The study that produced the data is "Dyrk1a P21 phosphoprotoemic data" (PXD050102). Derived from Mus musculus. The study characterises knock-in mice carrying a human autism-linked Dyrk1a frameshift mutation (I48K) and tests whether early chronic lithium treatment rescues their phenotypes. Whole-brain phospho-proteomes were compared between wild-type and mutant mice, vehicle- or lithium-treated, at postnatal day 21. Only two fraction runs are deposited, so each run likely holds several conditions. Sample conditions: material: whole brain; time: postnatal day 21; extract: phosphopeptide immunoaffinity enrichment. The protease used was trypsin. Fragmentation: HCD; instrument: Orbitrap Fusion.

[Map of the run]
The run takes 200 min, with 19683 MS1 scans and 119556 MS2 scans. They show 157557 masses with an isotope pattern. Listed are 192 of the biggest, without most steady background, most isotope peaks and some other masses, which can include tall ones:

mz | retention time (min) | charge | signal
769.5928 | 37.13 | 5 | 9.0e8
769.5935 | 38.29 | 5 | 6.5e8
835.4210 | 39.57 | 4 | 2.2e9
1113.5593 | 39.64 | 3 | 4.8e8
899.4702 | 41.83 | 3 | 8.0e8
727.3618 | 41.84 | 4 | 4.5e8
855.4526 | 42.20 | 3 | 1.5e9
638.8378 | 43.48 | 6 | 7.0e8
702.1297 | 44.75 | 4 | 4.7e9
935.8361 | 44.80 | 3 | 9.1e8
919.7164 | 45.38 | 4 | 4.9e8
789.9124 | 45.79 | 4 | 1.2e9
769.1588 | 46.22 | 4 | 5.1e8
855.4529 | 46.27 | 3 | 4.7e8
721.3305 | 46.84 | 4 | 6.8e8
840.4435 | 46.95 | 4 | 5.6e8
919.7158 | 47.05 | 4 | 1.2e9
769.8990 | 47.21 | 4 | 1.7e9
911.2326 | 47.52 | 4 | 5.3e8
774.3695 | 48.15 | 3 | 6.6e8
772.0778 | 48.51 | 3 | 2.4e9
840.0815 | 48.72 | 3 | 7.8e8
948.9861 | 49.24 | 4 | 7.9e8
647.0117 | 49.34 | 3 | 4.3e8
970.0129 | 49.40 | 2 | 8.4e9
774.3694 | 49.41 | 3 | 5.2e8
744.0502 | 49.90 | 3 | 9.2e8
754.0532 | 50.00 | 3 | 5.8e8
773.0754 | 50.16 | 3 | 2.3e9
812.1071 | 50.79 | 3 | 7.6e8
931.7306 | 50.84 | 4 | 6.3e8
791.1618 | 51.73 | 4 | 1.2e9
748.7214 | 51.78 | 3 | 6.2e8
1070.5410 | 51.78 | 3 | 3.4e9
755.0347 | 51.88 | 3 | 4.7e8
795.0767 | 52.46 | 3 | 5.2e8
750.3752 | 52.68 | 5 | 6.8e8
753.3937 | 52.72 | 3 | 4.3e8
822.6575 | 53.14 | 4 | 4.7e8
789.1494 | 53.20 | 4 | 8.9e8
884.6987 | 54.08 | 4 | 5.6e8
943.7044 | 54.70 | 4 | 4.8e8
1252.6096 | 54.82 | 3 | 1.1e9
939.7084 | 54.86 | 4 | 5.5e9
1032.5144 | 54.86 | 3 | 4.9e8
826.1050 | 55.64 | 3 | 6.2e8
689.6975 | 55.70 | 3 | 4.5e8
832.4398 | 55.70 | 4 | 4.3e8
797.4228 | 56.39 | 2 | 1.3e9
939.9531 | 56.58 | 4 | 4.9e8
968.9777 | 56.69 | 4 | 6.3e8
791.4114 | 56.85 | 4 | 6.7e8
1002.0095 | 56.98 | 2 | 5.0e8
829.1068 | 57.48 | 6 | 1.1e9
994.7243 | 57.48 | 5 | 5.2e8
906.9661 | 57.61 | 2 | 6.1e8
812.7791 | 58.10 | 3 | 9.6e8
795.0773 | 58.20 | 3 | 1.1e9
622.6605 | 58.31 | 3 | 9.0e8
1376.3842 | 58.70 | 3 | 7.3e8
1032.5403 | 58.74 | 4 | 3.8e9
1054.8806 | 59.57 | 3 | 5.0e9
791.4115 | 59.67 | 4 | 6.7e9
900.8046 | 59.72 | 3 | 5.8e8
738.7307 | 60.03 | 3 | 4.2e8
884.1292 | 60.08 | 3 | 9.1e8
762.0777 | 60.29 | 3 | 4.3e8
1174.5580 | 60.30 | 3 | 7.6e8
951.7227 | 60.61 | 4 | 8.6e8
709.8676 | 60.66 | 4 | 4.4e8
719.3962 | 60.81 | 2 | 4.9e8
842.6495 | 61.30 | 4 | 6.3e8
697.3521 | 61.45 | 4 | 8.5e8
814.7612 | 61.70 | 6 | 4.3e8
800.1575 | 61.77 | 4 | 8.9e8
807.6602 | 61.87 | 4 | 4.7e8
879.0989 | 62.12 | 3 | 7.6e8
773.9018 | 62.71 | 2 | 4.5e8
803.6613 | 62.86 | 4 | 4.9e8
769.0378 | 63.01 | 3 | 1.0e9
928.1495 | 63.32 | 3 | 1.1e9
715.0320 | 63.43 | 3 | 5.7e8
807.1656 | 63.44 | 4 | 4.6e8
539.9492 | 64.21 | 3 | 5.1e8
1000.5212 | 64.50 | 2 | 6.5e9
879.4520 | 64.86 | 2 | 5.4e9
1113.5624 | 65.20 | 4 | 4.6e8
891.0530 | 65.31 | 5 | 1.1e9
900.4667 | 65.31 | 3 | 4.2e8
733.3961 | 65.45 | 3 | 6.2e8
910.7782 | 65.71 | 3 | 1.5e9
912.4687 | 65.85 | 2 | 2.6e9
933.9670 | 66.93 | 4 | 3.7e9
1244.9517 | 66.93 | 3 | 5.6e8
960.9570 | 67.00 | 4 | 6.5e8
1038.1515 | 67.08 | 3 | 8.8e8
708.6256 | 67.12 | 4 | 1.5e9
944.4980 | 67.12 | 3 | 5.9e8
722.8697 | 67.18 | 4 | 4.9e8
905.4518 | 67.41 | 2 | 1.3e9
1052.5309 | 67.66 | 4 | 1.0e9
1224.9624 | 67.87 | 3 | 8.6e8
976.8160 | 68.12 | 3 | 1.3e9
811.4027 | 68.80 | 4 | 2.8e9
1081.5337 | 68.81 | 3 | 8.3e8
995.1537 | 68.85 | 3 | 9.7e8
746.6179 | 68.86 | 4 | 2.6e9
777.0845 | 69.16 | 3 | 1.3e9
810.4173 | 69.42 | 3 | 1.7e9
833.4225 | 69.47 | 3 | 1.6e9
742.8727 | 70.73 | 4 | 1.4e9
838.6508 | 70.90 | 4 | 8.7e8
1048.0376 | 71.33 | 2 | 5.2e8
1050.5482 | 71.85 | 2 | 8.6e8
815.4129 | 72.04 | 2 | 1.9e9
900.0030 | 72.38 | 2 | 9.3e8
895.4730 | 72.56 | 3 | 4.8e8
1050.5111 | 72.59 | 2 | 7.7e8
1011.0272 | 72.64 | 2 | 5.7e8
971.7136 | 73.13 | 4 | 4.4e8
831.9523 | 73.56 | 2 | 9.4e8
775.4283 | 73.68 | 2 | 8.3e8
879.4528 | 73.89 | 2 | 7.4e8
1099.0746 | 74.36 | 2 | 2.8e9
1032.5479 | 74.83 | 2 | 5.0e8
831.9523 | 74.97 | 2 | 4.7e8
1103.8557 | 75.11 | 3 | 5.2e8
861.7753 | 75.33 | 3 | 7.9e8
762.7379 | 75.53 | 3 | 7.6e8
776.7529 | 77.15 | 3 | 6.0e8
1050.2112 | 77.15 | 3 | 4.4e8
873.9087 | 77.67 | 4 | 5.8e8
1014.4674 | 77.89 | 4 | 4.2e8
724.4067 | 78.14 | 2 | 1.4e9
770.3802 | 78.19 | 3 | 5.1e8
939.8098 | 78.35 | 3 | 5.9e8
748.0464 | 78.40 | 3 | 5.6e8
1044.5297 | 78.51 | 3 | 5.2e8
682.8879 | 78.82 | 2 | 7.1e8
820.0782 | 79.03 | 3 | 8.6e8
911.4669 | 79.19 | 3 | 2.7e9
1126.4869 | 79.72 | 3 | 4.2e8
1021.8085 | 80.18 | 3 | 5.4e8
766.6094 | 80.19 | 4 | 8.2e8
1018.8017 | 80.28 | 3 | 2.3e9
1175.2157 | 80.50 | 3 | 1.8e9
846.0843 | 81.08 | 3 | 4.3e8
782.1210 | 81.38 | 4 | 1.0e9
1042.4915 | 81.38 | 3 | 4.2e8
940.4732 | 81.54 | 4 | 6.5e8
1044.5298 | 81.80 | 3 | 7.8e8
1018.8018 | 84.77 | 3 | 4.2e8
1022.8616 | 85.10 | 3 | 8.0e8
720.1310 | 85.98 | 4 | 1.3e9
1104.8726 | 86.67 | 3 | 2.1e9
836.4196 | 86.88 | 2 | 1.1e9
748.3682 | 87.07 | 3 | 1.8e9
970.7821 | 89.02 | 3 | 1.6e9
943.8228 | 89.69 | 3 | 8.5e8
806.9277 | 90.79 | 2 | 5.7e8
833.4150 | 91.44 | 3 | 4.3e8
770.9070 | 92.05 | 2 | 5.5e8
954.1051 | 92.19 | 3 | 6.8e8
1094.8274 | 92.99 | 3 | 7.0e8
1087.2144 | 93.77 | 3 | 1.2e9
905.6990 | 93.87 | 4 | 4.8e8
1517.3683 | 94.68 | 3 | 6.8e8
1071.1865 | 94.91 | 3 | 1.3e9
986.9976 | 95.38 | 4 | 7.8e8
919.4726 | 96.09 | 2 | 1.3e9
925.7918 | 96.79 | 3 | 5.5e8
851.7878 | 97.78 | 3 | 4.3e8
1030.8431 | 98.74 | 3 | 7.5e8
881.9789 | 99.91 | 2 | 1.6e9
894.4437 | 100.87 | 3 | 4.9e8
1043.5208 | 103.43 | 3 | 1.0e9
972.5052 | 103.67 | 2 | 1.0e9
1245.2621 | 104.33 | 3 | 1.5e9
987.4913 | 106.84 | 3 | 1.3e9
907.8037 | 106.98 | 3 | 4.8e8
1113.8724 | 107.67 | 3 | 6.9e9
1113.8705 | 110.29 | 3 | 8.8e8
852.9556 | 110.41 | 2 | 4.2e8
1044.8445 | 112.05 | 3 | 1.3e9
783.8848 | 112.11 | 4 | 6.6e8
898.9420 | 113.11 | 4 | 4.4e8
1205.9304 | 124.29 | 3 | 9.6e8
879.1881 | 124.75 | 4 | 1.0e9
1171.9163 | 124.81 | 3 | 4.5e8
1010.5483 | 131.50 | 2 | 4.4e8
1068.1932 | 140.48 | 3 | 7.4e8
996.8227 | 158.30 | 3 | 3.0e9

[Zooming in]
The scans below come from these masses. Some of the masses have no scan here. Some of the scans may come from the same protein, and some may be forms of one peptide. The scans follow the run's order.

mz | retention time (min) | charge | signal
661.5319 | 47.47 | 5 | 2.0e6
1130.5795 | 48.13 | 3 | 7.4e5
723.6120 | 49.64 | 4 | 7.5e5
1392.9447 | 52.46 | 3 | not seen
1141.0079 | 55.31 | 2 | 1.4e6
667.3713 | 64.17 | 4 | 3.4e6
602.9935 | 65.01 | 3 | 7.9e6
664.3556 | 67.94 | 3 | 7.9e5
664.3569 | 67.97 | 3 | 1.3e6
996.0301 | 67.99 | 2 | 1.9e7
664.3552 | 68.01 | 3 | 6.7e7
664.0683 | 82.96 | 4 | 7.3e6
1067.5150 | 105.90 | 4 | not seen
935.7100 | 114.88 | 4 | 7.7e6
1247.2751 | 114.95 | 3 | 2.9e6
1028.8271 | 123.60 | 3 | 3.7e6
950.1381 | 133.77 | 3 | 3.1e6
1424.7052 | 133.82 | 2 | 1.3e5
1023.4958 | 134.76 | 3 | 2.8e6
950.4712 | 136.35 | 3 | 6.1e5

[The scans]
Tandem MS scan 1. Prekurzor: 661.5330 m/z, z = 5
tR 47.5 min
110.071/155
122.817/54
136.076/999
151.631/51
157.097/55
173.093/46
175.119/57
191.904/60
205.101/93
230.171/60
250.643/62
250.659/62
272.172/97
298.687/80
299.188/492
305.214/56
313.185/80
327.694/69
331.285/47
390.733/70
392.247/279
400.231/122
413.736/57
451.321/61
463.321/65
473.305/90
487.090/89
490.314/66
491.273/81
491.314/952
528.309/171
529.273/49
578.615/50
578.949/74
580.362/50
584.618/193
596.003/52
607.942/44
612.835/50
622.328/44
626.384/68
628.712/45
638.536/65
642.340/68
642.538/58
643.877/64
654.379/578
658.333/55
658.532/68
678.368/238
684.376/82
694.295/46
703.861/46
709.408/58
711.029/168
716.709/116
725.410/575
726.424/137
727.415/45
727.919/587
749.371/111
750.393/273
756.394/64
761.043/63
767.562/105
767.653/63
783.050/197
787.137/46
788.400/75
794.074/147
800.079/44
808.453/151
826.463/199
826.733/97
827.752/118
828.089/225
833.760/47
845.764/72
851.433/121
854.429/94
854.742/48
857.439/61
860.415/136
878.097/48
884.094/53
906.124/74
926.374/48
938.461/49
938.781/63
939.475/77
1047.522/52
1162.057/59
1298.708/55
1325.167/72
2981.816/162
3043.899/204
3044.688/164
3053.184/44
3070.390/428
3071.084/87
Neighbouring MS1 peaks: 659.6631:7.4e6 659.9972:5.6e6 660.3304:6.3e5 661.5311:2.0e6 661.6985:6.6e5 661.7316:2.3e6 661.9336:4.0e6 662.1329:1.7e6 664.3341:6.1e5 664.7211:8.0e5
Fragment matches:
175.119	y1
272.172	y2
400.231	y3
529.273	y4
854.429	y7
643.877	y8^2+
727.919	y10^2+
622.328	y13^3+
711.029	y15^3+
749.371	y16^3+
783.050	y17^3+
826.733	y18^3+
884.094	y20^3+
938.461	y21^3+
392.247	b1
491.314	b2
654.379	b3
725.410	b4
826.463	b5
860.415	b17^3+
473.305	b2-18
808.453	b5-18
463.321	a2
626.384	a3
173.093	int AT
110.071	imm H
136.076	imm Y
305.214	cleaved tag
Possible sequences:
#1 (tmtpro)-SVYATMTDHESRS(ph)PAK(tmtpro)EPVEQPR 85%
#2 (tmtpro)-SVYATMTDHES(ph)RSPAK(tmtpro)EPVEQPR 10%
#3 (tmtpro)-SVYATMT(ph)DHESRSPAK(tmtpro)EPVEQPR 5%
These differ only in where the modification sits.
From: Msx2-interacting protein (Spen, Q62504)

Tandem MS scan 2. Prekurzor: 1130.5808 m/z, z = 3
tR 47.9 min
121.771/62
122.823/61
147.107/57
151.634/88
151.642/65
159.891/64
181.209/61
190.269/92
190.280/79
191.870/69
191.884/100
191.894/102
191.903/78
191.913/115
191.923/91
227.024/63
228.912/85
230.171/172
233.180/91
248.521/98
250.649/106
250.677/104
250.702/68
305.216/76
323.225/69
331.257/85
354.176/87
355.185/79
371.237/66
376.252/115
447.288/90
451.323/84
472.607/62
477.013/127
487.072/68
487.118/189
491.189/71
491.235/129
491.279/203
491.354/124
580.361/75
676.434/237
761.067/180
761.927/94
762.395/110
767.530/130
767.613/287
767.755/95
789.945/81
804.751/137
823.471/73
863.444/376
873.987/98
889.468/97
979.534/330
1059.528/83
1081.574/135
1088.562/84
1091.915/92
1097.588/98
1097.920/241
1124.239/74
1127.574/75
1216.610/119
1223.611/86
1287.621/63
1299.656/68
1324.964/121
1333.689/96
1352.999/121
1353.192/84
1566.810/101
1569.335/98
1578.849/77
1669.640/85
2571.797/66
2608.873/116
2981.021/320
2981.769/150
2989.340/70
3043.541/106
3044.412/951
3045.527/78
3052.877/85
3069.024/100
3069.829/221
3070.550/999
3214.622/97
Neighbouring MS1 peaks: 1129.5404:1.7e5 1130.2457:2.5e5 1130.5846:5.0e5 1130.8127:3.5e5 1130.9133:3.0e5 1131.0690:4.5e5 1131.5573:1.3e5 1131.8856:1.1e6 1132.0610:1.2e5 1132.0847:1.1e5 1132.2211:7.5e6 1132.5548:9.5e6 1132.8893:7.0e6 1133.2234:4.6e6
Fragment matches:
451.323	y1
676.434	y3
979.534	y6
1333.689	y9
376.252	b1
447.288	b2
889.468	b7
1578.849	b11
789.945	b11^2+
873.987	b13^2+
1097.588	precursor-98^3+
1124.239	precursor-18^3+
305.216	cleaved tag
1097.920	precursor-98^3+ M+1
Possible sequences:
#1 (tmtpro)-AAGQAADK(tmtpro)EAGPAAAS(ph)PQESESPQK(tmtpro) via the M+1 peak 85%
From: Msx2-interacting protein (Spen, Q62504)

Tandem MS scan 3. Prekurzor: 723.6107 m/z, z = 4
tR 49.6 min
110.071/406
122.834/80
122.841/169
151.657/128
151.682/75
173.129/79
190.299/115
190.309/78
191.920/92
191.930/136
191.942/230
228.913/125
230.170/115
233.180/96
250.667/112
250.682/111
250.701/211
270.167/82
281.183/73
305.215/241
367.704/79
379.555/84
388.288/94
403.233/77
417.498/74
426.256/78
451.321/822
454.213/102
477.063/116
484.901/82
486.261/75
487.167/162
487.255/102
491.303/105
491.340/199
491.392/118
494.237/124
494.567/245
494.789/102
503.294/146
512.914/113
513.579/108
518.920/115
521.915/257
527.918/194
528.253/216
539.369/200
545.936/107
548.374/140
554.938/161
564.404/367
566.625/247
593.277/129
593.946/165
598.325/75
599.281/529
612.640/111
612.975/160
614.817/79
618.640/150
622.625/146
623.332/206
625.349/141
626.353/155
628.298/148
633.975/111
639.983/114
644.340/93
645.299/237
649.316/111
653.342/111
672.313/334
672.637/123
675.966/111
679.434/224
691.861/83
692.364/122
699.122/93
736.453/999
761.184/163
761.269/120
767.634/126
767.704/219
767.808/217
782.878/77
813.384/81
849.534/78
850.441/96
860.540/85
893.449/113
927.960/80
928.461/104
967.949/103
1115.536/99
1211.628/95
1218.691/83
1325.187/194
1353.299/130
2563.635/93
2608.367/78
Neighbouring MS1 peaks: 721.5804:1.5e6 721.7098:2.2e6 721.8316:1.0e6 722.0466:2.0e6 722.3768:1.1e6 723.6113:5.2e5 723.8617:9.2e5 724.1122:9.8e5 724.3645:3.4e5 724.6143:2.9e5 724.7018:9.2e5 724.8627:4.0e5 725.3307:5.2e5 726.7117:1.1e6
Fragment matches:
451.321	y1
564.404	y2
679.434	y3
736.453	y4
849.534	y5
1211.628	y8
672.313	b8^2+
494.237	b9^3+
527.918	b10^3+
599.281	b12^3+
628.298	b13^3+
623.332	b8-98^2+
691.861	b9-98^2+
1115.536	b17-98^2+
699.122	precursor-98^4+
110.071	imm H
305.215	cleaved tag
528.253	b10^3+ M+1
692.364	b9-98^2+ M+1
Possible sequences:
#1 (tmtpro)-RRVSS(ph)DEEHTVDSC(cam)IGDIK(tmtpro) 60%
#2 (tmtpro)-RRVS(ph)SDEEHTVDSC(cam)IGDIK(tmtpro) 30%
These differ only in where the modification sits.
From: Ubiquitin carboxyl-terminal hydrolase 34 (Usp34, Q6ZQ93)

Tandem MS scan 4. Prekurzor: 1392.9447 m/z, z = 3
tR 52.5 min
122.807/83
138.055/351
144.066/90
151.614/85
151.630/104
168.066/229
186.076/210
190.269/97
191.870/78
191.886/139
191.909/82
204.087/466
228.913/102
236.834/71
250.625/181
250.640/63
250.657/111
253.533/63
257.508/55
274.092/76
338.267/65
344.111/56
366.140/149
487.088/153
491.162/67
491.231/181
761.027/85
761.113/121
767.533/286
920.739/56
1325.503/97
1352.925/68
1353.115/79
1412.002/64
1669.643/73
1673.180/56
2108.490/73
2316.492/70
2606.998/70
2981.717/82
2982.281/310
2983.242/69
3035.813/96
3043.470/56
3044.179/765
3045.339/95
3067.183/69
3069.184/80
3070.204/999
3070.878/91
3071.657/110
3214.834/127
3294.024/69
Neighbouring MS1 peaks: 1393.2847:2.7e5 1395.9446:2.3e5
Fragment matches: -
Possible sequences: no reliable match

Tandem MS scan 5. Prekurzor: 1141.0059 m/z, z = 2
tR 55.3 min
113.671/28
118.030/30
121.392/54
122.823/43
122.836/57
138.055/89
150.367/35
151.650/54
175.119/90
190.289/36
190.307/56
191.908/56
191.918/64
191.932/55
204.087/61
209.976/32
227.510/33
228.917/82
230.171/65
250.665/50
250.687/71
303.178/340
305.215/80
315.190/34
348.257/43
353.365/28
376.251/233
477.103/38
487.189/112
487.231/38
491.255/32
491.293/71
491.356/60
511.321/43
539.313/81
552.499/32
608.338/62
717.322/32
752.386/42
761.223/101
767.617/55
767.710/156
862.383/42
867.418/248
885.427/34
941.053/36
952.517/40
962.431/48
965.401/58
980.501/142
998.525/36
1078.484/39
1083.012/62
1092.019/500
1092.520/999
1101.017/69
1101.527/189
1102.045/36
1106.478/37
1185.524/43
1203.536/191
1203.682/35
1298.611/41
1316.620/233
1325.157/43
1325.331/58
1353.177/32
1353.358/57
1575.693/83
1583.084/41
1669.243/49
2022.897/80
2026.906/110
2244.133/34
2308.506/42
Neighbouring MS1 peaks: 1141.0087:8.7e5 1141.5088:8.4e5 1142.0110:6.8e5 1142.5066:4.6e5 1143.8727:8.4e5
Fragment matches:
175.119	y1
303.178	y3
717.322	y9
962.431	y12
1106.478	y14
1203.536	y15
1316.620	y16
1575.693	y19
376.251	b1
539.313	b2
965.401	b6
1078.484	b7
1185.524	y15-18
1298.611	y16-18
608.338	b3-98
752.386	b5-98
867.418	b6-98
980.501	b7-98
348.257	a1
511.321	a2
1092.019	precursor-98^2+
305.215	cleaved tag
1092.520	precursor-98^2+ M+1
Possible sequences:
#1 (tmtpro)-AYS(ph)GSDLPSGTGSGGGGADGAR 95%
#2 (tmtpro)-AYSGS(ph)DLPSGTGSGGGGADGAR 5%
These differ only in where the modification sits.
From: E3 ubiquitin-protein ligase ZNRF2 (Znrf2, Q71FD5)

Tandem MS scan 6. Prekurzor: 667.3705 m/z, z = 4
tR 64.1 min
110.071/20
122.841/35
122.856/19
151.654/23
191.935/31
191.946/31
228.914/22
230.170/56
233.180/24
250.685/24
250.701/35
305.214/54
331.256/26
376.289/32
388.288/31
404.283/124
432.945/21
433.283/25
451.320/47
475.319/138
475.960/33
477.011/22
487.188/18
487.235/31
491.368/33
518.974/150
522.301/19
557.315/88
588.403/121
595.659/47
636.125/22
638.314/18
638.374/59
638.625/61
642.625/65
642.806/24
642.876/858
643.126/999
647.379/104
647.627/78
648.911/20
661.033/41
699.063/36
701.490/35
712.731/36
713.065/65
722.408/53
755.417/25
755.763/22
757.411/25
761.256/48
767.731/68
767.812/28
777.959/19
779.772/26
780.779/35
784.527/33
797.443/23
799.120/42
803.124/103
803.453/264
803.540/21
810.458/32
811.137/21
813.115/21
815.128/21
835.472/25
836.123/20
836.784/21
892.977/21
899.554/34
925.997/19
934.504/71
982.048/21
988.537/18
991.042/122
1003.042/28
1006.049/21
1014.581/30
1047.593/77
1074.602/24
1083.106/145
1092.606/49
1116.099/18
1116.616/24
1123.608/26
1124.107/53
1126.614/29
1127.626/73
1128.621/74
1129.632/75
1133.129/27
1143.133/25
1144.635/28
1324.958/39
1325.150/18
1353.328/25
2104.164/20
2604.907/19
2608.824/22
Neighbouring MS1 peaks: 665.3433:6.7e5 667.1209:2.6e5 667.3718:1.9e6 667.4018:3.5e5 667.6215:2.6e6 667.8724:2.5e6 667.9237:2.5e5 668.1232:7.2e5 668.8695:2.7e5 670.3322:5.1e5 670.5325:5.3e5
Fragment matches:
451.320	y1
648.911	y5^2+
432.945	y5^3+
475.960	y6^3+
777.959	y7^2+
518.974	y7^3+
835.472	y8^2+
557.315	y8^3+
892.977	y9^2+
595.659	y9^3+
404.283	b1
475.319	b2
588.403	b3
701.490	b4
934.504	y10-98^2+
991.042	y11-98^2+
1047.593	y12-98^2+
1083.106	y13-98^2+
784.527	b5-98
899.554	b6-98
1014.581	b7-98
376.289	a1
642.876	precursor-98^4+
305.214	cleaved tag
433.283	y5^3+ M+1
643.126	precursor-98^4+ M+1
Possible sequences:
#1 (tmtpro)-VAILT(ph)DDEEEQK(tmtpro)RK(tmtpro) 99%
From: Major facilitator superfamily domain-containing protein 6 (Mfsd6, Q8CBH5)

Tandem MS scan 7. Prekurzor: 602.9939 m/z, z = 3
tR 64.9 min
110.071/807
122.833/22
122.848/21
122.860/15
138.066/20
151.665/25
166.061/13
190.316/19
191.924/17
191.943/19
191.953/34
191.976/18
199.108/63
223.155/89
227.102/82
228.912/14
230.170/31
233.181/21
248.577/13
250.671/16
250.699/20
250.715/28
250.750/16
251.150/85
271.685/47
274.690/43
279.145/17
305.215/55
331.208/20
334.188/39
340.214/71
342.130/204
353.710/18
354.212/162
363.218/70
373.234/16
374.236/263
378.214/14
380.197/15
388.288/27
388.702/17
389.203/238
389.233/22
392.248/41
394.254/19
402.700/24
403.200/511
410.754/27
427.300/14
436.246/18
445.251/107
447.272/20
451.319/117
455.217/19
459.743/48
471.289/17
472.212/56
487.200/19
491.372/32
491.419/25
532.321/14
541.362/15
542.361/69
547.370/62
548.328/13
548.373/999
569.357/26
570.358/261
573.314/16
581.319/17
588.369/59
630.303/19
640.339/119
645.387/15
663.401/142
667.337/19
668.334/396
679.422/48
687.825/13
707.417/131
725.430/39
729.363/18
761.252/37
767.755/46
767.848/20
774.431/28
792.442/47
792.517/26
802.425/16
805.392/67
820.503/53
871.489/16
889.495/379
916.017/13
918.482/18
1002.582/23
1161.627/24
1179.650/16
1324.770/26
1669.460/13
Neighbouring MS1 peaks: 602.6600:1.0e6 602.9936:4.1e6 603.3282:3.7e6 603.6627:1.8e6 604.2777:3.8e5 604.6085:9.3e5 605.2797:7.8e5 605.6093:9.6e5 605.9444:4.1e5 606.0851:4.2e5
Fragment matches:
451.319	y1
548.373	y2
274.690	y2^2+
663.401	y3
792.442	y4
889.495	y5
445.251	y5^2+
1002.582	y6
472.212	b1
668.334	b3
805.392	b4
403.200	b4^2+
918.482	b5
459.743	b5^2+
630.303	b8^2+
645.387	y3-18
774.431	y4-18
871.489	y5-18
436.246	y5-18^2+
471.289	b2-98
570.358	b3-98
707.417	b4-98
354.212	b4-98^2+
820.503	b5-98
410.754	b5-98^2+
1161.627	b8-98
581.319	b8-98^2+
640.339	a3
199.108	int PE-28
223.155	int HL-28
227.102	int PE
251.150	int HL
334.188	int PVH
342.130	int PED
447.272	int PVHL
455.217	int LPED
110.071	imm H
305.215	cleaved tag
Possible sequences:
#1 (tmtpro)-S(ph)PVHLPEDPK(tmtpro) 99%
From: La-related protein 4B (Larp4b, Q6A0A2)

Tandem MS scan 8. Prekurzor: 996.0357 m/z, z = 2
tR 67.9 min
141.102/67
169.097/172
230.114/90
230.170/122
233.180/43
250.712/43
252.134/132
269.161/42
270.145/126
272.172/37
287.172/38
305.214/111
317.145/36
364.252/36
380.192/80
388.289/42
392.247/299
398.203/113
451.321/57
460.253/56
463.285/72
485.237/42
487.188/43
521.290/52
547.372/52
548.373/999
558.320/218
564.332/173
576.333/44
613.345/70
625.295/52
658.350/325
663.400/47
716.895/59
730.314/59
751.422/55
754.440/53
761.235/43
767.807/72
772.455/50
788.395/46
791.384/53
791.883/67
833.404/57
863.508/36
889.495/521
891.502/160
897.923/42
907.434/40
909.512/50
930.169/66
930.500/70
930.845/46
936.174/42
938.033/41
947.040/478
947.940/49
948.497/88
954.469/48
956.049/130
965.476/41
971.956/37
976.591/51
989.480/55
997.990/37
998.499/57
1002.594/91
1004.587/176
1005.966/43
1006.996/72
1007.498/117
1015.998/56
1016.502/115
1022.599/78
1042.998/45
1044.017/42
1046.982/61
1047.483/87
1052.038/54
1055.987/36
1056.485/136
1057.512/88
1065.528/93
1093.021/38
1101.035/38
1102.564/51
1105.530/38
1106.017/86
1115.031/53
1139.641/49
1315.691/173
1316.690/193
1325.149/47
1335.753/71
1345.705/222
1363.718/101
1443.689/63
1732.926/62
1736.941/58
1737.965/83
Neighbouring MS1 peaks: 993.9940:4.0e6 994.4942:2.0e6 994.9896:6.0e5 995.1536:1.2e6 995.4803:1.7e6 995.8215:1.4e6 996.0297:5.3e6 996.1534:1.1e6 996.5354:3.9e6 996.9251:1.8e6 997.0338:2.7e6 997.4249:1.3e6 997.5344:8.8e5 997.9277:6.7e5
Compared with scan 7, this peptide measures about 184.10 Da heavier. Recurring here: scan 7's y1, y2, y3 and y5. Shifted by that mass: that scan's b4 to 989.480 (b6 here), b5 to 1102.564 (b7 here).
Fragment matches:
451.321	y1
548.373	y2
663.400	y3
889.495	y5
1139.641	y7
1335.753	y9
392.247	b1
989.480	b6
1102.564	b7
1443.689	b10
751.422	y11-98^2+
558.320	b3-98
754.440	b5-98
891.502	b6-98
1004.587	b7-98
1345.705	b10-98
364.252	a1
947.040	precursor-98^2+
305.214	cleaved tag
Possible sequences:
#1 (tmtpro)-SPS(ph)PVHLPEDPK(tmtpro) 99%
From: La-related protein 4B (Larp4b, Q6A0A2)

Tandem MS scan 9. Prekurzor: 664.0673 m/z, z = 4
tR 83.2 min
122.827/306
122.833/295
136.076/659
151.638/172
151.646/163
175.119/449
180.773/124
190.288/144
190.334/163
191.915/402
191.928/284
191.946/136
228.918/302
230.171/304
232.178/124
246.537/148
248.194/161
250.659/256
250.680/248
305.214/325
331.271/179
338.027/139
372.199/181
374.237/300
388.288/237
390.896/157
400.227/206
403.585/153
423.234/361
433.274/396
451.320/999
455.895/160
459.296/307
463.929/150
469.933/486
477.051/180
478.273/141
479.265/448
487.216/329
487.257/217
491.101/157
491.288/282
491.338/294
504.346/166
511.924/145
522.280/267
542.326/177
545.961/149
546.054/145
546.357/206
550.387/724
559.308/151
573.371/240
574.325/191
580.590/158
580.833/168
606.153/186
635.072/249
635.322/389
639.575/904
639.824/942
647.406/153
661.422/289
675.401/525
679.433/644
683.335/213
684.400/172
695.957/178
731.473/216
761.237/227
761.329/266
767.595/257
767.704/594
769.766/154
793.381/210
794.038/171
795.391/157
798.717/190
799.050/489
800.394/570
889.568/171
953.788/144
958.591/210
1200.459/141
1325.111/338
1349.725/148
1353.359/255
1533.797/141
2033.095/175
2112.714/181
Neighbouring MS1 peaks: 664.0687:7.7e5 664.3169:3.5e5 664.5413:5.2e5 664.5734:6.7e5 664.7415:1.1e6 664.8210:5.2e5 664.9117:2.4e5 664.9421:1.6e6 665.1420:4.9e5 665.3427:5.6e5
Fragment matches: -
Possible sequences: none found

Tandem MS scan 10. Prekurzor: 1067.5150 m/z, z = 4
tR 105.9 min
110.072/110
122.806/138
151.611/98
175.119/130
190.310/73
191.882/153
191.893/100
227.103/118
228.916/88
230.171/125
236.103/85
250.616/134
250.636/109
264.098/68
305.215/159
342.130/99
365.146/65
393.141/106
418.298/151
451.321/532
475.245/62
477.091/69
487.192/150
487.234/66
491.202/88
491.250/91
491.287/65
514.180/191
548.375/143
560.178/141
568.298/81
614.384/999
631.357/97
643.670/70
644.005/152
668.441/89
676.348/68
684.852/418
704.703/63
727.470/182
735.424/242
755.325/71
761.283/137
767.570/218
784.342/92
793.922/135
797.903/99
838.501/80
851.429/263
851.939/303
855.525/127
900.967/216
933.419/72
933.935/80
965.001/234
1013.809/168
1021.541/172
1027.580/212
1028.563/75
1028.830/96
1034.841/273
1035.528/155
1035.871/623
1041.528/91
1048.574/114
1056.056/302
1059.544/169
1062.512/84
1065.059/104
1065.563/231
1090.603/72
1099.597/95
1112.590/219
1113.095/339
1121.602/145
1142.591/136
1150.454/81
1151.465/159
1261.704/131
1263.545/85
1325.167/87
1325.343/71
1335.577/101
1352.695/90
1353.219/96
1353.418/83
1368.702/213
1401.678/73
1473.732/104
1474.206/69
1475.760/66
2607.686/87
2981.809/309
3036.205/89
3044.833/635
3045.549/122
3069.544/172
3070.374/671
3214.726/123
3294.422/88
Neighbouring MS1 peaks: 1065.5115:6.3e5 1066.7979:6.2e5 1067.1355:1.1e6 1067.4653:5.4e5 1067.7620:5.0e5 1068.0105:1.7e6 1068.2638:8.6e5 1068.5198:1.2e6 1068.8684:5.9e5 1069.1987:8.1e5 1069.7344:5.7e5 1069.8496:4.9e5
Fragment matches:
451.321	y1
614.384	y2
727.470	y3
855.525	y4
1027.580	y6
1142.591	y7
1368.702	y9
684.852	y9^2+
797.903	y11^2+
418.298	b1
668.441	b3
1048.574	b6
793.922	b12^2+
851.429	b13^2+
900.967	b14^2+
965.001	b15^2+
643.670	b15^3+
1021.541	b16^2+
1065.059	b17^2+
1121.602	b18^2+
838.501	y4-17
676.348	y9-17^2+
1056.056	b17-18^2+
1112.590	b18-18^2+
1113.095	b18-17^2+
342.130	int PED
514.180	int PEDGD
110.072	imm H
305.215	cleaved tag
644.005	b15^3+ M+1
1065.563	b17^2+ M+1
Possible sequences:
#1 (tmtpro)-LLHQHDGSGSLHDVQLSLPS(ph)S(ph)PEPEDGDQIYK(tmtpro) 80%
#2 (tmtpro)-LLHQHDGSGSLHDVQLS(ph)LPSS(ph)PEPEDGDQIYK(tmtpro) 15%
These differ only in where the modification sits.
From: Serine-rich coiled-coil domain-containing protein 2 (Ccser2, Q3UHI0)

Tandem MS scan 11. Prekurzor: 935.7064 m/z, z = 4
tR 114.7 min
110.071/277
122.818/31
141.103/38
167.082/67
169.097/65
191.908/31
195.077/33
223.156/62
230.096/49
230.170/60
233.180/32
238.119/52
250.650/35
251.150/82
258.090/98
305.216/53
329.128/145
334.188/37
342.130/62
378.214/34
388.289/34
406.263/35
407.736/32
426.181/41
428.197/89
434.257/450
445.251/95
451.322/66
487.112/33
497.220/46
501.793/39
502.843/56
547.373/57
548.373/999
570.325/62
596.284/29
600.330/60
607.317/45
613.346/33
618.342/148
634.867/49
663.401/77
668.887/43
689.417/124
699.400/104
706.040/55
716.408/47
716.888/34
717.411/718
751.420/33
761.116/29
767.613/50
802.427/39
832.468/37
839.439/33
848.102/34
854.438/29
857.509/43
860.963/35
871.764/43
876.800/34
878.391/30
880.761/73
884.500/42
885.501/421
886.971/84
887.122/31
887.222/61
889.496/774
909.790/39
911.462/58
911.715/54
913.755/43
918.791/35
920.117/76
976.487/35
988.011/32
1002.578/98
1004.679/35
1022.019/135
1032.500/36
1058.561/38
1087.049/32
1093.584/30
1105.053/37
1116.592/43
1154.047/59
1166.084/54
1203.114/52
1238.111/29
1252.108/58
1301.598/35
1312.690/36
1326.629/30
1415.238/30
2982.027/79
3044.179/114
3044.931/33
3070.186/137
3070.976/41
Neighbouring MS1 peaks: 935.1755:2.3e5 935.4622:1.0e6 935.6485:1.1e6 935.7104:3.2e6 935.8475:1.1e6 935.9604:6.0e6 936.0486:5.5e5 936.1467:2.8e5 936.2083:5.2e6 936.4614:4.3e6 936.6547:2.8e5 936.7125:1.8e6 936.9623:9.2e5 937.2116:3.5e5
Compared with scan 8, the neutral mass is about 1748.74 Da heavier. Recurring here: scan 8's y1, y2, y3 and y5.
Fragment matches:
451.322	y1
548.373	y2
663.401	y3
889.496	y5
445.251	y5^2+
1002.578	y6
501.793	y6^2+
570.325	y7^2+
434.257	b1
618.342	b3
717.411	b4
885.501	b6
1312.690	b10
751.420	y11-98^2+
600.330	b3-18
699.400	b4-18
1022.019	b17-98^2+
1154.047	b19-98^2+
1252.108	b21-98^2+
406.263	a1
689.417	a4
857.509	a6
141.103	int PA-28
169.097	int PA
223.156	int HL-28
230.096	int PC(cam)-28
251.150	int HL
258.090	int PC(cam)
329.128	int APC(cam)
334.188	int PVH
342.130	int PED
426.181	int PAPC(cam)
428.197	int PC(cam)AV
497.220	int PAPC(cam)A
596.284	int PAPC(cam)AV
110.071	imm H
305.216	cleaved tag
Possible sequences:
#1 (tmtpro)-EPSVPAPC(cam)AVSAAFERS(ph)PS(ph)PVHLPEDPK(tmtpro) 80%
#2 (tmtpro)-EPSVPAPC(cam)AVS(ph)AAFERSPS(ph)PVHLPEDPK(tmtpro) 5%
These differ only in where the modification sits.
From: La-related protein 4B (Larp4b, Q6A0A2)

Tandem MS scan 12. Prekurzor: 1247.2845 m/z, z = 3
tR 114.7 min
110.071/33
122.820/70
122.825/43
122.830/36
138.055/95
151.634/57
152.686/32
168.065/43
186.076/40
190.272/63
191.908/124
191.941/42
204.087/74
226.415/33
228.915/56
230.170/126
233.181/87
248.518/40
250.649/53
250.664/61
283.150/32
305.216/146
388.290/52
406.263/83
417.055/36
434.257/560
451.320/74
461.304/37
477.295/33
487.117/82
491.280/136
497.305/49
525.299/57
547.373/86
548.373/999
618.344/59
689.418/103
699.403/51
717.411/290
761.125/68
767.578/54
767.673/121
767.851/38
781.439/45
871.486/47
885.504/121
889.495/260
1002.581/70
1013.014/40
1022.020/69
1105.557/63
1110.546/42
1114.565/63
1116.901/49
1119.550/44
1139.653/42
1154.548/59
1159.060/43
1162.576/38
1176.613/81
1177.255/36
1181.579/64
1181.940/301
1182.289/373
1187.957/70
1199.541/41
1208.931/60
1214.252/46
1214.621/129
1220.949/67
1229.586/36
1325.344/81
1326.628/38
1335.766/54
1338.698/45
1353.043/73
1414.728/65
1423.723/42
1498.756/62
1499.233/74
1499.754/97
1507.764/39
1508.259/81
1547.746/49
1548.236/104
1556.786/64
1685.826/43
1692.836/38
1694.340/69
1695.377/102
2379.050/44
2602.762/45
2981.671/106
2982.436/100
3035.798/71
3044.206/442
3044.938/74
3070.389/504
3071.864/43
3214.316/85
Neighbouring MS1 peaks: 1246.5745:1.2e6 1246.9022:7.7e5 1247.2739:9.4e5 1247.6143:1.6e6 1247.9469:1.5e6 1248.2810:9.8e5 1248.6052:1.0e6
Compared with scan 8, the neutral mass is about 1748.77 Da heavier. Recurring here: that scan's y1, y2, y5, y7 and y9.
Fragment matches:
451.320	y1
548.373	y2
889.495	y5
1002.581	y6
1139.653	y7
1335.766	y9
434.257	b1
618.344	b3
717.411	b4
885.504	b6
871.486	y5-18
699.403	b4-18
1022.020	b17-98^2+
1547.746	b26-98^2+
406.263	a1
689.418	a4
1214.621	precursor-98^3+
110.071	imm H
305.216	cleaved tag
1548.236	b26-98^2+ M+1
Possible sequences:
#1 (tmtpro)-EPSVPAPC(cam)AVSAAFERS(ph)PS(ph)PVHLPEDPK(tmtpro) 60%
#2 (tmtpro)-EPSVPAPC(cam)AVS(ph)AAFERSPS(ph)PVHLPEDPK(tmtpro) 25%
#3 (tmtpro)-EPSVPAPC(cam)AVS(ph)AAFERS(ph)PSPVHLPEDPK(tmtpro) 5%
These differ only in where the modification sits.
From: La-related protein 4B (Larp4b, Q6A0A2)

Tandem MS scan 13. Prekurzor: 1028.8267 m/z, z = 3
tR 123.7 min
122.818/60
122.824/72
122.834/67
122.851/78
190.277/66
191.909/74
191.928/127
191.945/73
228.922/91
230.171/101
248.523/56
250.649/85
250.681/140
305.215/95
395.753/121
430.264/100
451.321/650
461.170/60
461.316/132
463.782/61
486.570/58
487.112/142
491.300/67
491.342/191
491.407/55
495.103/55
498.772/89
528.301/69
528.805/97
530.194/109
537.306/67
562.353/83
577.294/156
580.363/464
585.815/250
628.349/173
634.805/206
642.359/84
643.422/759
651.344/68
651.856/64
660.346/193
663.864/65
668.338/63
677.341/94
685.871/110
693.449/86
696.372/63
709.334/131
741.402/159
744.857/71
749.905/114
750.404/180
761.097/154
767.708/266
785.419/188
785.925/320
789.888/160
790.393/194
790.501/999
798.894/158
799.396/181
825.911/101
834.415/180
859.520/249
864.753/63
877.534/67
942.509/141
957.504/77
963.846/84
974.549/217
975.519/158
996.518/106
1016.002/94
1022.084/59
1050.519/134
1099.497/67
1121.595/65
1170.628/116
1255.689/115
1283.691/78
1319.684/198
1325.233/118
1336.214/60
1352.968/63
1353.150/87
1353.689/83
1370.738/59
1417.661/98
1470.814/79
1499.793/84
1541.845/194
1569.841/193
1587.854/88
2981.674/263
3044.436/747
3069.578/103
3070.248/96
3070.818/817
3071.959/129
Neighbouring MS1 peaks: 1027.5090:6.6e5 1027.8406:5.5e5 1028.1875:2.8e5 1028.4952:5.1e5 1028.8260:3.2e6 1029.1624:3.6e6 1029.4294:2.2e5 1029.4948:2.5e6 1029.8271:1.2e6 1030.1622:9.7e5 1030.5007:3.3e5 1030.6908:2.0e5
Fragment matches:
451.321	y1
580.363	y2
693.449	y3
790.501	y4
395.753	y4^2+
957.504	y5
1417.661	y9
709.334	y9^2+
744.857	y10^2+
461.316	b1
741.402	b3
577.294	b6^2+
634.805	b7^2+
798.894	b10^2+
834.415	b11^2+
562.353	y2-18
859.520	y5-98
430.264	y5-98^2+
974.549	y6-98
1121.595	y7-98
1319.684	y9-98
660.346	y9-98^2+
643.422	b3-98
463.782	b5-98^2+
528.301	b6-98^2+
1170.628	b7-98
585.815	b7-98^2+
642.359	b8-98^2+
1370.738	b9-98
685.871	b9-98^2+
749.905	b10-98^2+
789.888	b10-18^2+
1569.841	b11-98
785.419	b11-98^2+
461.170	int PTM(ox)D
305.215	cleaved tag
750.404	b10-98^2+ M+1
785.925	b11-98^2+ M+1
790.393	b10-18^2+ M+1
799.396	b10^2+ M+1
Possible sequences:
#1 (tmtpro)-RLS(ph)PWEDLSQAPTM(ox)DS(ph)PLEK(tmtpro) 99%
From: Phospholipid phosphatase-related protein type 2 (Plppr2, Q8VCY8)

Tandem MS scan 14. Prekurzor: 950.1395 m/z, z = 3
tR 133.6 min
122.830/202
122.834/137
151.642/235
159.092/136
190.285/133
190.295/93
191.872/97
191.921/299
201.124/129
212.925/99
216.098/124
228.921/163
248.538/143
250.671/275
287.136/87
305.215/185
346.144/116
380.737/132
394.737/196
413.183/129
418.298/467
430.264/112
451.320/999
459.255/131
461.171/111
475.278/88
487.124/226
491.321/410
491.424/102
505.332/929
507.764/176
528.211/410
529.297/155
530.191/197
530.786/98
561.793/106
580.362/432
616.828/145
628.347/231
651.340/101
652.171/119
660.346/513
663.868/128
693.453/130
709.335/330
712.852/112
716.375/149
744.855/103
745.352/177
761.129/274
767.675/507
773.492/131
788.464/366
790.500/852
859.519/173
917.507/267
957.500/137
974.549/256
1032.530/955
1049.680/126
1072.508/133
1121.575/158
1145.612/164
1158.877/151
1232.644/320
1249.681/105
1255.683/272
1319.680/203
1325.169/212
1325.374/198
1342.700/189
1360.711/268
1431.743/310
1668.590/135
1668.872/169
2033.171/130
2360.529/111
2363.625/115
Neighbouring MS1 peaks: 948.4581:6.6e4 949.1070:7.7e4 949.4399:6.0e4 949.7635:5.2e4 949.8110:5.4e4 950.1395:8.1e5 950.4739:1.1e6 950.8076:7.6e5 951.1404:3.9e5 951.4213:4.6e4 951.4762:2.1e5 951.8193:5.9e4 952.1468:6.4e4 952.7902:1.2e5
Relative to scan 13, the neutral mass is about 236.06 Da lighter. Shared peaks include that scan's y1, y2, y3, y4, y5, y9^2+ and y10^2+. Shifted by that mass: scan 13's b3 to 505.332 (b2 here).
Fragment matches:
451.320	y1
580.362	y2
693.453	y3
790.500	y4
957.500	y5
709.335	y9^2+
744.855	y10^2+
418.298	b1
505.332	b2
788.464	b4
917.507	b5
1032.530	b6
1145.612	b7
1232.644	b8
1360.711	b9
1431.743	b10
859.519	y5-98
430.264	y5-98^2+
974.549	y6-98
1121.575	y7-98
1319.680	y9-98
660.346	y9-98^2+
712.852	y10-64^2+
1342.700	b9-18
201.124	int LS
216.098	int SQ
287.136	int SQA
346.144	int PTM(ox)
413.183	int PWE
461.171	int PTM(ox)D
528.211	int PWED
159.092	imm W
305.215	cleaved tag
745.352	y10^2+ M+1
Possible sequences:
#1 (tmtpro)-LSPWEDLSQAPTM(ox)DS(ph)PLEK(tmtpro) 99%
From: Phospholipid phosphatase-related protein type 2 (Plppr2, Q8VCY8)

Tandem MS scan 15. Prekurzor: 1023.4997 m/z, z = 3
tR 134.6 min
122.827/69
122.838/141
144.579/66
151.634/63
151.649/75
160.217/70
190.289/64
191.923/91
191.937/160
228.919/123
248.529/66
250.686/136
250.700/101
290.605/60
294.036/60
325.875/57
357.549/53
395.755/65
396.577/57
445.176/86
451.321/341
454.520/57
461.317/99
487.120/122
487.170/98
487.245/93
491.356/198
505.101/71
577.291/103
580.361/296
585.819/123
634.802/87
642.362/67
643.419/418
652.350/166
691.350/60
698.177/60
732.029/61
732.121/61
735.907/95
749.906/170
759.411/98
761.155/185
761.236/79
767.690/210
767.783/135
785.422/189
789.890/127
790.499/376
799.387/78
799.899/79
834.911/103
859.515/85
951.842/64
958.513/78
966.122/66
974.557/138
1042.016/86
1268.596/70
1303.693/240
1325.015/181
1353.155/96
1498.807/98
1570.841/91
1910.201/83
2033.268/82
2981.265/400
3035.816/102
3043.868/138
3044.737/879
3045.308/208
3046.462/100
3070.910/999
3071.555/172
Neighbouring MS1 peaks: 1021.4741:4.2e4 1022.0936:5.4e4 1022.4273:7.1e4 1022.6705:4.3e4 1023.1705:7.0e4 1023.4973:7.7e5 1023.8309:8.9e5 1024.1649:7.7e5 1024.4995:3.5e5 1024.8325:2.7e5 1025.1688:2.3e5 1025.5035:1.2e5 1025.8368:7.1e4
Compared with scan 13, this peptide measures about 15.98 Da lighter. Shared peaks include that scan's b1, b6^2+, b7^2+, y1, y2, y4 and y4^2+.
Fragment matches:
451.321	y1
580.361	y2
790.499	y4
395.755	y4^2+
461.317	b1
577.291	b6^2+
1268.596	b7
634.802	b7^2+
691.350	b8^2+
859.515	y5-98
974.557	y6-98
1303.693	y9-98
652.350	y9-98^2+
643.419	b3-98
585.819	b7-98^2+
642.362	b8-98^2+
1498.807	b10-98
749.906	b10-98^2+
789.890	b10-18^2+
785.422	b11-98^2+
445.176	int PTMD
Possible sequences:
#1 (tmtpro)-RLS(ph)PWEDLSQAPTMDS(ph)PLEK(tmtpro) 98%
From: Phospholipid phosphatase-related protein type 2 (Plppr2, Q8VCY8)

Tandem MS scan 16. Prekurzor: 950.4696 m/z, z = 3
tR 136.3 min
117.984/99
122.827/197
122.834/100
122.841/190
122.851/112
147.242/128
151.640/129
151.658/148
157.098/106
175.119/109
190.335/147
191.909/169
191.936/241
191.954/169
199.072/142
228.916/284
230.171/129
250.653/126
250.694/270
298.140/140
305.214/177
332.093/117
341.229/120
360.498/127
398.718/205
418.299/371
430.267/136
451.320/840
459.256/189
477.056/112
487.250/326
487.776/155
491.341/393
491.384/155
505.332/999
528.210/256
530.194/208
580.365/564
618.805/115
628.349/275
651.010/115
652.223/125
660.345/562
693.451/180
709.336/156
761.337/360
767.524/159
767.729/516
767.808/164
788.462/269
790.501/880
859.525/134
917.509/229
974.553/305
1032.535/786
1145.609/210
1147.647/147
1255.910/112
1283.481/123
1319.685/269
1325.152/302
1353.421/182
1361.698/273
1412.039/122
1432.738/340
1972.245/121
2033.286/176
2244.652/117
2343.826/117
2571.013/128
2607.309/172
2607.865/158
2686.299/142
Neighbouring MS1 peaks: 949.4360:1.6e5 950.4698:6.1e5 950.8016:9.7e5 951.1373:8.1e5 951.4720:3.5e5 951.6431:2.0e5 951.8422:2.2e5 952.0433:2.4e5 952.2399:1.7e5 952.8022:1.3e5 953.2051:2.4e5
Fragment matches:
451.320	y1
580.365	y2
693.451	y3
790.501	y4
709.336	y9^2+
418.299	b1
505.332	b2
788.462	b4
917.509	b5
1032.535	b6
1145.609	b7
859.525	y5-98
430.267	y5-98^2+
974.553	y6-98
487.776	y6-98^2+
1319.685	y9-98
660.345	y9-98^2+
528.210	int PWED
305.214	cleaved tag
Possible sequences:
#1 (tmtpro)-LSPWEDLSQAPTM(ox)DS(ph)PLEK(tmtpro) via the M+1 peak 98%
From: Phospholipid phosphatase-related protein type 2 (Plppr2, Q8VCY8)

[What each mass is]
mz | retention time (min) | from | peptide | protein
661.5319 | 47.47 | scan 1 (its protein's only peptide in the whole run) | (tmtpro)-SVYATMTDHESRS(ph)PAK(tmtpro)EPVEQPR (site uncertain) | Spen (rests on one peptide)
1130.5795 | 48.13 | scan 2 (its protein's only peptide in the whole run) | (tmtpro)-AAGQAADK(tmtpro)EAGPAAAS(ph)PQESESPQK(tmtpro) via the M+1 peak | Spen (rests on one peptide)
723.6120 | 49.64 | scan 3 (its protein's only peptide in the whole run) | (tmtpro)-RRVSS(ph)DEEHTVDSC(cam)IGDIK(tmtpro) (site uncertain) | Usp34 (rests on one peptide)
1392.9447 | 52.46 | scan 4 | unlabelled | -
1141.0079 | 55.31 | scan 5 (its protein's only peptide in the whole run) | (tmtpro)-AYS(ph)GSDLPSGTGSGGGGADGAR (site uncertain) | Znrf2 (rests on one peptide)
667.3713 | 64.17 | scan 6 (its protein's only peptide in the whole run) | (tmtpro)-VAILT(ph)DDEEEQK(tmtpro)RK(tmtpro) | Mfsd6 (rests on one peptide)
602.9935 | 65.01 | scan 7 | (tmtpro)-S(ph)PVHLPEDPK(tmtpro) | Larp4b
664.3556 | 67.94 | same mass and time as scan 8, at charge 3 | (tmtpro)-SPS(ph)PVHLPEDPK(tmtpro) | Larp4b
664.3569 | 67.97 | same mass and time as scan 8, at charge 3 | (tmtpro)-SPS(ph)PVHLPEDPK(tmtpro) | Larp4b
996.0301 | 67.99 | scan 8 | (tmtpro)-SPS(ph)PVHLPEDPK(tmtpro) | Larp4b
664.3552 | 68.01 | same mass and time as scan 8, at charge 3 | (tmtpro)-SPS(ph)PVHLPEDPK(tmtpro) | Larp4b
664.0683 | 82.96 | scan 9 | unlabelled | -
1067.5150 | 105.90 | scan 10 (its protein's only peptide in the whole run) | (tmtpro)-LLHQHDGSGSLHDVQLSLPS(ph)S(ph)PEPEDGDQIYK(tmtpro) (site uncertain) | Ccser2 (rests on one peptide)
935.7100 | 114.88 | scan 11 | (tmtpro)-EPSVPAPC(cam)AVSAAFERS(ph)PS(ph)PVHLPEDPK(tmtpro) (site uncertain) | Larp4b
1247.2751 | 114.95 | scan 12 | (tmtpro)-EPSVPAPC(cam)AVSAAFERS(ph)PS(ph)PVHLPEDPK(tmtpro) (site uncertain) | Larp4b
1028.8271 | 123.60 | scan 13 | (tmtpro)-RLS(ph)PWEDLSQAPTM(ox)DS(ph)PLEK(tmtpro) | Plppr2
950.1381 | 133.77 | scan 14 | (tmtpro)-LSPWEDLSQAPTM(ox)DS(ph)PLEK(tmtpro) | Plppr2
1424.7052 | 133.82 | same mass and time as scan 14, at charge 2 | (tmtpro)-LSPWEDLSQAPTM(ox)DS(ph)PLEK(tmtpro) | Plppr2
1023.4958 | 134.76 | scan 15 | (tmtpro)-RLS(ph)PWEDLSQAPTMDS(ph)PLEK(tmtpro) | Plppr2
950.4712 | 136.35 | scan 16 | (tmtpro)-LSPWEDLSQAPTM(ox)DS(ph)PLEK(tmtpro) via the M+1 peak | Plppr2

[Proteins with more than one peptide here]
- Scans 1 and 2: 2 peptides of Msx2-interacting protein (Spen, Q62504). These scans cover residues 1924-1946 and 2113-2137 of its 3644 residues.
- Scans 7, 8, 11 and 12: 3 peptides of La-related protein 4B (Larp4b, Q6A0A2). These scans cover residues 585-612 of its 741 residues.
- Scans 13, 14, 15 and 16: 2 peptides of Phospholipid phosphatase-related protein type 2 (Plppr2, Q8VCY8). These scans cover residues 297-316 of its 343 residues.